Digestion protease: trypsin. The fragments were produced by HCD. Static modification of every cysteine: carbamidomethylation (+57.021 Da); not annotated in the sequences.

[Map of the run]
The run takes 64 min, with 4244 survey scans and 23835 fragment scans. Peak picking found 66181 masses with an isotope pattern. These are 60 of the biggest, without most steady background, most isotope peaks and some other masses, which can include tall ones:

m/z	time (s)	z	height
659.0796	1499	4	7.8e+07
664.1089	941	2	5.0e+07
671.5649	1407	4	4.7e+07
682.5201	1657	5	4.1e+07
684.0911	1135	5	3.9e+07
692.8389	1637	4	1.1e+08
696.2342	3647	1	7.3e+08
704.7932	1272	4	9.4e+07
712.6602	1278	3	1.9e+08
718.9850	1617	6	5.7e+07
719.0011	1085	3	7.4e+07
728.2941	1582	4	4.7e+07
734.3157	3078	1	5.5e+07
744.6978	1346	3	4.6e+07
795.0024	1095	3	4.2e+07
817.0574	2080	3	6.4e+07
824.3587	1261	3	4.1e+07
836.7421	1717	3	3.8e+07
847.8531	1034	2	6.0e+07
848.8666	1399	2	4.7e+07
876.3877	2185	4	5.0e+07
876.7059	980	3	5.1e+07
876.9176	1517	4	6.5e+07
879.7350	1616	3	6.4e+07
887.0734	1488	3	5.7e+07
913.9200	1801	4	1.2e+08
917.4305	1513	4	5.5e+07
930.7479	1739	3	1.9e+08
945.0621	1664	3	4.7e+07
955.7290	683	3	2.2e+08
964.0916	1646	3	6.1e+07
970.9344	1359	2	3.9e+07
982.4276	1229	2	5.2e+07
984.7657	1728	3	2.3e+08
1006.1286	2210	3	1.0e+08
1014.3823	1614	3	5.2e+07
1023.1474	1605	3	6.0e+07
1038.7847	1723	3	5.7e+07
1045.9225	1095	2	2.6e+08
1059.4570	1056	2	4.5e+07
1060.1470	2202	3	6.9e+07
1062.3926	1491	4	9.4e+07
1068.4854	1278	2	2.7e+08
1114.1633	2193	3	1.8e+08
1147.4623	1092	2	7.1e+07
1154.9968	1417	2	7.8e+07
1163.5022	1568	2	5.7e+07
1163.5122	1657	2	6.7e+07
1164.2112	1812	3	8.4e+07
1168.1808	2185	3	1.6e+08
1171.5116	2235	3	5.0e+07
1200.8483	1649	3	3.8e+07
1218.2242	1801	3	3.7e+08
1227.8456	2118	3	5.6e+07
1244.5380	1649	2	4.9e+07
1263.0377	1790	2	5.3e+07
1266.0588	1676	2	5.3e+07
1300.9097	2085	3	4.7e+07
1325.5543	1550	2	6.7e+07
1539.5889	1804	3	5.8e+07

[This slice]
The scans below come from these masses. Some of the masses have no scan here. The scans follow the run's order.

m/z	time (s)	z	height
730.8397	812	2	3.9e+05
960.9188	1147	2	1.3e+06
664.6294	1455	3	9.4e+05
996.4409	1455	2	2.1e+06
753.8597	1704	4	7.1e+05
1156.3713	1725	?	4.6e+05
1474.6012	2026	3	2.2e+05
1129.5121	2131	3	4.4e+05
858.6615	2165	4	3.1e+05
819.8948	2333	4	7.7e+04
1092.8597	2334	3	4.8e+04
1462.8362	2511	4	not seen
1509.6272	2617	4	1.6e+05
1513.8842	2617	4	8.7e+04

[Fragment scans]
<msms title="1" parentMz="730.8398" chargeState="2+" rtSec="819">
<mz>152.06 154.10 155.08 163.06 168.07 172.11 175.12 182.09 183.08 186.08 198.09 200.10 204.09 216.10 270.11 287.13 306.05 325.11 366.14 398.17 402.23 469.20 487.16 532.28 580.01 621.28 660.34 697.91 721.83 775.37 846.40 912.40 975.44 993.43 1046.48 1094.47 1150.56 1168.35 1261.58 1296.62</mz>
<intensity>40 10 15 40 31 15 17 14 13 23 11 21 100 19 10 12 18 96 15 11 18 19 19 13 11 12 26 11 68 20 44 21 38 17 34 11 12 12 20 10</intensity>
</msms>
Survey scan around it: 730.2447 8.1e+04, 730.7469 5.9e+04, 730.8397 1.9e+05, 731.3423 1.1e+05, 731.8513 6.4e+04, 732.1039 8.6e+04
Assignments: 175.12 [y(1)]; 532.28 [y(4)]; 660.34 [y(5)]; 775.37 [y(6)]; 846.40 [y(7)]; 975.44 [y(8)]; 1046.48 [y(9)]; 1261.58 [y(11)]; 200.10 [b(2)]; 287.13 [b(3)]; 182.09 [b(2)-H2O]; 183.08 [b(2)-NH3]; 270.11 [b(3)-NH3]; 398.17 [b(4)-NH3]; 469.20 [b(5)-NH3]; 172.11 [a(2)]; 721.83 [p-H2O^2+]; 198.09 [int. SQ-H2O]; 216.10 [int. SQ]
Suggested sequence: QASQAEADQQQTR, confident

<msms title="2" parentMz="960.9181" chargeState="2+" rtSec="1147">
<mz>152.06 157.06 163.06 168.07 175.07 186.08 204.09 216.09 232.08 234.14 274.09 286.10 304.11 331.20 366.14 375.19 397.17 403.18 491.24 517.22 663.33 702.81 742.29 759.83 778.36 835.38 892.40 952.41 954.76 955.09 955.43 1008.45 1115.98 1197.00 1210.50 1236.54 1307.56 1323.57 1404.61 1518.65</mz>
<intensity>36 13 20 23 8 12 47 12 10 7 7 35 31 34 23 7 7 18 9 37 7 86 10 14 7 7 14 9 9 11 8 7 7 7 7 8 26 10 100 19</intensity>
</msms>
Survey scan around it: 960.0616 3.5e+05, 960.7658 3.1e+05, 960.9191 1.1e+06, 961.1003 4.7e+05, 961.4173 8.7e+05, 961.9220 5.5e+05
Assignments: 234.14 [y(2)]; 331.20 [y(3)]; 663.33 [y(7)]; 778.36 [y(8)]; 1008.45 [y(10)]; 1210.50 [y(12)]; 1307.56 [y(13)]; 1404.61 [y(14)]; 702.81 [y(14)^2+]; 1518.65 [y(15)]; 759.83 [y(15)^2+]; 175.07 [b(2)]; 304.11 [b(3)]; 403.18 [b(4)]; 517.22 [b(5)]; 157.06 [b(2)-H2O]; 286.10 [b(3)-H2O]; 375.19 [a(4)]; 952.41 [p-NH3^2+]; 397.17 [int. PPSD]
Suggested sequence: SSEVNPPSDETDSSSAPSK, confident

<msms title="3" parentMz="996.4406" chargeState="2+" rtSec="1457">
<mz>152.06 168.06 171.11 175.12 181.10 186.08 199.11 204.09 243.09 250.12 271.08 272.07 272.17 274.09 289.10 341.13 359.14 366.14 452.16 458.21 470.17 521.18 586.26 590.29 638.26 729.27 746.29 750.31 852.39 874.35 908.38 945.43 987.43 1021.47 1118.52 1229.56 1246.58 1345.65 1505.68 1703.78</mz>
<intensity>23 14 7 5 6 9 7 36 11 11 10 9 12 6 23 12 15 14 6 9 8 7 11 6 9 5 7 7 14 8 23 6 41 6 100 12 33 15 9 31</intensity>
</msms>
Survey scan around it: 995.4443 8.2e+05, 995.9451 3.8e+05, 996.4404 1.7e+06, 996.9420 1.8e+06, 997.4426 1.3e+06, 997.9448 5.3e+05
Assignments: 175.12 [y(1)]; 272.17 [y(2)]; 590.29 [y(6)]; 750.31 [y(7)]; 908.38 [y(9)]; 1021.47 [y(10)]; 1118.52 [y(11)]; 1246.58 [y(12)]; 1345.65 [y(13)]; 1505.68 [y(14)]; 1703.78 [y(16)]; 852.39 [y(16)^2+]; 289.10 [b(2)]; 746.29 [b(6)]; 874.35 [b(7)]; 1229.56 [y(12)-NH3]; 271.08 [b(2)-H2O]; 272.07 [b(2)-NH3]; 470.17 [b(4)-NH3]; 729.27 [b(6)-NH3]; 987.43 [p-H2O^2+]; 171.11 [int. LG]; 181.10 [int. PT-H2O]; 199.11 [int. PT]; 341.13 [int. CPT-H2O]; 359.14 [int. CPT]; 458.21 [int. PTCV]; 586.26 [int. PTCVQ]
Suggested sequence: QCPTCVQPLGTCSSGSPR, confident

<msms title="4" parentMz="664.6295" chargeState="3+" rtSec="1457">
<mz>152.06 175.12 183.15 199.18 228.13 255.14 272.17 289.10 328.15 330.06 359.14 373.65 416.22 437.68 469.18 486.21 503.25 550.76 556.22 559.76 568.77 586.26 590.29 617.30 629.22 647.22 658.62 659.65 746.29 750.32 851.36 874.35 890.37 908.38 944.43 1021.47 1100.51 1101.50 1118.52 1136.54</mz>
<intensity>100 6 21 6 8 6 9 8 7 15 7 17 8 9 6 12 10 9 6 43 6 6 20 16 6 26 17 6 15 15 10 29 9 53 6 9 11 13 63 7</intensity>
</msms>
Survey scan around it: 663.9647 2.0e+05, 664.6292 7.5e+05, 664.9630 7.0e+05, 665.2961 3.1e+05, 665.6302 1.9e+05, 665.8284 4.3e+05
Same neutral mass as scan 3, at another charge and at about the same time. The peaks in common include that scan's b(7), y(1), y(2), y(6), y(7), y(9), y(10) and y(11).
Assignments: 175.12 [y(1)]; 272.17 [y(2)]; 416.22 [y(4)]; 503.25 [y(5)]; 590.29 [y(6)]; 750.32 [y(7)]; 851.36 [y(8)]; 908.38 [y(9)]; 1021.47 [y(10)]; 1118.52 [y(11)]; 559.76 [y(11)^2+]; 289.10 [b(2)]; 647.22 [b(5)]; 746.29 [b(6)]; 874.35 [b(7)]; 255.14 [y(2)-NH3]; 890.37 [y(9)-H2O]; 1100.51 [y(11)-H2O]; 1101.50 [y(11)-NH3]; 550.76 [y(11)-H2O^2+]; 469.18 [b(4)-H2O]; 629.22 [b(5)-H2O]; 658.62 [p-H2O^3+]; 228.13 [int. VQ]; 359.14 [int. CPT]; 586.26 [int. PTCVQ]
Suggested sequence: QCPTCVQPLGTCSSGSPR, confident

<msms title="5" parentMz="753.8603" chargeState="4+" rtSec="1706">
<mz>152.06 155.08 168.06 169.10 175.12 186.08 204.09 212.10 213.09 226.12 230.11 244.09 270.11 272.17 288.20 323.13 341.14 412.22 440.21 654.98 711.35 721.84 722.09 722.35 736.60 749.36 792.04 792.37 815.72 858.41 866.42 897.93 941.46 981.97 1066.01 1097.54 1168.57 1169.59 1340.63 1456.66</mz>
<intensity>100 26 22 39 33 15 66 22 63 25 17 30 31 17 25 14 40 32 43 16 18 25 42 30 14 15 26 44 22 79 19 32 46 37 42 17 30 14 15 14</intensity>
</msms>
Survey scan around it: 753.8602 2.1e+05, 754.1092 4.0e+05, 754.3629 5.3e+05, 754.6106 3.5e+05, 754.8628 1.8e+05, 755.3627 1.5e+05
Assignments: 175.12 [y(1)]; 288.20 [y(2)]; 941.46 [y(8)]; 1097.54 [y(10)]; 1168.57 [y(11)]; 1340.63 [y(13)]; 792.37 [y(15)^2+]; 897.93 [y(17)^2+]; 981.97 [y(19)^2+]; 654.98 [y(19)^3+]; 1066.01 [y(21)^2+]; 792.04 [y(24)^3+]; 815.72 [y(25)^3+]; 858.41 [y(27)^3+]; 721.84 [y(30)^4+]; 226.12 [b(3)]; 341.14 [b(4)]; 440.21 [b(5)]; 866.42 [y(7)-H2O]; 323.13 [b(4)-H2O]; 412.22 [a(5)]; 749.36 [p-H2O^4+]; 155.08 [int. GP]; 169.10 [int. AP]; 212.10 [int. PN]; 213.09 [int. PD]; 244.09 [int. AGD]; 270.11 [int. GPD]; 722.09 [y(30)^4+ 13C]; 722.35 [y(30)^4+ 13C2]
Suggested sequence: AGPDVGAAGDAPAPAPNKDGDAGVGSGHWELR, probable

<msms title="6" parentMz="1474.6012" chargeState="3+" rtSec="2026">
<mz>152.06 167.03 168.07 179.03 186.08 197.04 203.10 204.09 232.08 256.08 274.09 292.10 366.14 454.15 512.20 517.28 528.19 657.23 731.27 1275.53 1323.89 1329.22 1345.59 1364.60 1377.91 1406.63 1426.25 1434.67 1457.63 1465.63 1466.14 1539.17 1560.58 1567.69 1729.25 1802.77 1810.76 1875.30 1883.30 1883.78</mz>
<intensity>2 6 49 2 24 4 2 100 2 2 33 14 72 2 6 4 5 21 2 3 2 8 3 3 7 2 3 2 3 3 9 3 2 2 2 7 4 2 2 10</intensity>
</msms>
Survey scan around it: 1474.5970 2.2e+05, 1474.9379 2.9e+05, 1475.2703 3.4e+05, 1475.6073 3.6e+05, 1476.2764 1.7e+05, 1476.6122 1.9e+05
Assignments: nothing assigned
Suggested sequence: unknown

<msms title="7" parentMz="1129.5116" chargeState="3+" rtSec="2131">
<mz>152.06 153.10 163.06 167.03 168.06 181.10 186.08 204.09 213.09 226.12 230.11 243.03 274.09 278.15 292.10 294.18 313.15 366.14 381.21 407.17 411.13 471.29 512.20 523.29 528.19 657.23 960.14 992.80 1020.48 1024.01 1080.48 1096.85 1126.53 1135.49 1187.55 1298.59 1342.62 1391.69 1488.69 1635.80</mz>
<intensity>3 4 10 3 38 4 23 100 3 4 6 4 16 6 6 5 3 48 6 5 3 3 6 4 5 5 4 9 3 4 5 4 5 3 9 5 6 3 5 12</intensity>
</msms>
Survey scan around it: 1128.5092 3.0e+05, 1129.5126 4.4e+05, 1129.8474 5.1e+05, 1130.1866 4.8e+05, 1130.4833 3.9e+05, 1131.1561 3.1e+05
Assignments: 294.18 [y(2)]; 381.21 [y(3)]; 523.29 [y(5)]; 1126.53 [y(10)]; 1298.59 [y(23)^2+]; 1488.69 [y(27)^2+]; 992.80 [y(27)^3+]; 230.11 [b(2)]; 411.13 [b(3)]; 213.09 [b(2)-NH3]; 313.15 [b(3)-H3PO4]; 1096.85 [p-H3PO4^3+]
Suggested sequence: TQT[Phospho]PPVSPAPQPTEERLPSS[Phospho]PVYEDAASFK, possible or TQT[Phospho]PPVSPAPQPTEERLPS[Phospho]SPVYEDAASFK, unlikely

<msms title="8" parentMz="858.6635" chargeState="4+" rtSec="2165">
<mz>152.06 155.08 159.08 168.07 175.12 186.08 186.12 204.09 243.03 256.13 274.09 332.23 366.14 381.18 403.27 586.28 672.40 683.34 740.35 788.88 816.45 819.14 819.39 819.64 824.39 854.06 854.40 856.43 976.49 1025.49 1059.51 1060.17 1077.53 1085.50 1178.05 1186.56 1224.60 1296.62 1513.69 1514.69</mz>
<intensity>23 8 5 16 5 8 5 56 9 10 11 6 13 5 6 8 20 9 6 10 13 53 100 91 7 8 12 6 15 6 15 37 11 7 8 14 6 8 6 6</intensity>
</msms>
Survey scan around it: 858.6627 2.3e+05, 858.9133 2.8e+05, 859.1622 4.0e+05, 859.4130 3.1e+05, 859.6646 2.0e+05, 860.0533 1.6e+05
Assignments: 332.23 [y(3)]; 403.27 [y(4)]; 672.40 [y(7)]; 816.45 [y(9)]; 976.49 [y(10)]; 1077.53 [y(11)]; 1224.60 [y(12)]; 1513.69 [y(15)]; 1059.51 [y(32)^3+]; 819.14 [y(33)^4+]; 159.08 [b(2)]; 256.13 [b(3)]; 1178.05 [b(24)^2+]; 854.40 [p-NH3^4+]; 381.18 [int. PPAD]; 586.28 [int. PADSSK]; 819.39 [y(33)^4+ 13C]; 819.64 [y(33)^4+ 13C2]; 1514.69 [y(15) 13C]
Suggested sequence: TGPPADSSKPIGPDDAIDALSSDFTCGSPTAAGKK, probable

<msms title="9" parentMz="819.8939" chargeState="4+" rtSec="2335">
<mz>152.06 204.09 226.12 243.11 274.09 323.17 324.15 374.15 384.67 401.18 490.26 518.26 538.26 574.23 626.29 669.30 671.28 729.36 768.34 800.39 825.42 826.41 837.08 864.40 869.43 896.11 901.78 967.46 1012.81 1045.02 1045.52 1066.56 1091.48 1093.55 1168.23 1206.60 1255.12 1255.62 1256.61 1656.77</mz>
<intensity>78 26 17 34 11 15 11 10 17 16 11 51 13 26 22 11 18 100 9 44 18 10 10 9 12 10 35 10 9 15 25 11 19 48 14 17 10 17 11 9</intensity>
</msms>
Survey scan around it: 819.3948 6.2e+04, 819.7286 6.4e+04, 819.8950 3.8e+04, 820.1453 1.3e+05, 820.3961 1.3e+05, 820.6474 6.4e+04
Assignments: 825.42 [y(7)]; 1066.56 [y(9)]; 1045.02 [y(19)^2+]; 1093.55 [y(20)^2+]; 729.36 [y(20)^3+]; 1206.60 [y(22)^2+]; 1255.12 [y(23)^2+]; 837.08 [y(23)^3+]; 869.43 [y(24)^3+]; 901.78 [y(25)^3+]; 243.11 [b(2)]; 374.15 [b(3)]; 574.23 [b(5)]; 671.28 [b(6)]; 768.34 [b(7)]; 1091.48 [b(10)]; 226.12 [int. PAG]; 323.17 [int. PPAG]; 324.15 [int. EPP]; 518.26 [int. PPPPE]; 1045.52 [y(19)^2+ 13C]; 1255.62 [y(23)^2+ 13C]
Suggested sequence: NQMAEPPPPEPPAGPSEVEQQLQAEAEHLR, probable

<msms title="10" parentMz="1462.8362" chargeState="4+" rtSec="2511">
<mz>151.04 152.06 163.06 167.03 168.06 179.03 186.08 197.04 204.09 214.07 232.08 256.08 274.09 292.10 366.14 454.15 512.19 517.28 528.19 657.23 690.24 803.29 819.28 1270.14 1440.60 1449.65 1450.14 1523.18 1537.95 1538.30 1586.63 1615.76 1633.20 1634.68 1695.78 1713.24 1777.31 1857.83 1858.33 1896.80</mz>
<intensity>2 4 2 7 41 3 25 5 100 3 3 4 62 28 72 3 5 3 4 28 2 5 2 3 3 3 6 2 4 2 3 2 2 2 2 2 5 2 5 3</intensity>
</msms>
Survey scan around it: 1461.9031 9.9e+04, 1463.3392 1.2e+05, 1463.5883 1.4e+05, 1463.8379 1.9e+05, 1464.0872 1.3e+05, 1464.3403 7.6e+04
Assignments: nothing assigned
Suggested sequence: no reliable match

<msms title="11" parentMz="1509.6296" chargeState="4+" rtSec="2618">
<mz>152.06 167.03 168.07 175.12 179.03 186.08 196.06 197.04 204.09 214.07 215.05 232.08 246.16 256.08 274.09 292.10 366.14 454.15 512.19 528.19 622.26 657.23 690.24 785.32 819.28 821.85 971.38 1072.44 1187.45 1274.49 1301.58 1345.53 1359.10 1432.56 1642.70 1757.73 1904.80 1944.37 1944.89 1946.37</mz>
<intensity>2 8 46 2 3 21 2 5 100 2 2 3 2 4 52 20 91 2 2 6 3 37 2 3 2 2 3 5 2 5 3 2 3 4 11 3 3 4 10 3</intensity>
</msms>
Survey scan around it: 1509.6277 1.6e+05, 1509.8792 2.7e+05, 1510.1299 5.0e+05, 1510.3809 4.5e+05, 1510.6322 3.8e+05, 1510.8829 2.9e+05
Assignments: nothing assigned
Suggested sequence: unassigned

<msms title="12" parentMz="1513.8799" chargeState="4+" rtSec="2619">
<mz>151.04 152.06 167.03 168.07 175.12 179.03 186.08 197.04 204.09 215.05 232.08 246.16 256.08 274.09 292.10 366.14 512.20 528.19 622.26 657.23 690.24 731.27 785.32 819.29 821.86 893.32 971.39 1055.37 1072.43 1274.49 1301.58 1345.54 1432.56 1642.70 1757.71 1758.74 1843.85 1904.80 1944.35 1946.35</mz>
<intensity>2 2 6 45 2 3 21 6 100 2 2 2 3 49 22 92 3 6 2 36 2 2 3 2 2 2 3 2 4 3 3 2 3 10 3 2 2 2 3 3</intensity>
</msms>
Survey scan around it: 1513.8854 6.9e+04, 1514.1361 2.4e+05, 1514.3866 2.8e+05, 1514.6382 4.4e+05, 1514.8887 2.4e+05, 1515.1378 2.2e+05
Assignments: nothing assigned
Suggested sequence: none found

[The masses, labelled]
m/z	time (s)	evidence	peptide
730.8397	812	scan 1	QASQAEADQQQTR
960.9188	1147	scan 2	SSEVNPPSDETDSSSAPSK
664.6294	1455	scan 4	QCPTCVQPLGTCSSGSPR
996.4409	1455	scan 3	QCPTCVQPLGTCSSGSPR
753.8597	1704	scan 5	AGPDVGAAGDAPAPAPNKDGDAGVGSGHWELR
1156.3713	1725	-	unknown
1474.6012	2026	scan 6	unknown
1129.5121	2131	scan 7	TQT[Phospho]PPVSPAPQPTEERLPSS[Phospho]PVYEDAASFK (only a guess)
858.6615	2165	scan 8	TGPPADSSKPIGPDDAIDALSSDFTCGSPTAAGKK
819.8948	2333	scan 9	NQMAEPPPPEPPAGPSEVEQQLQAEAEHLR
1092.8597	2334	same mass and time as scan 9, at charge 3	NQMAEPPPPEPPAGPSEVEQQLQAEAEHLR
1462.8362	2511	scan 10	unknown
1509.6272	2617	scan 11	unknown
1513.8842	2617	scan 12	unknown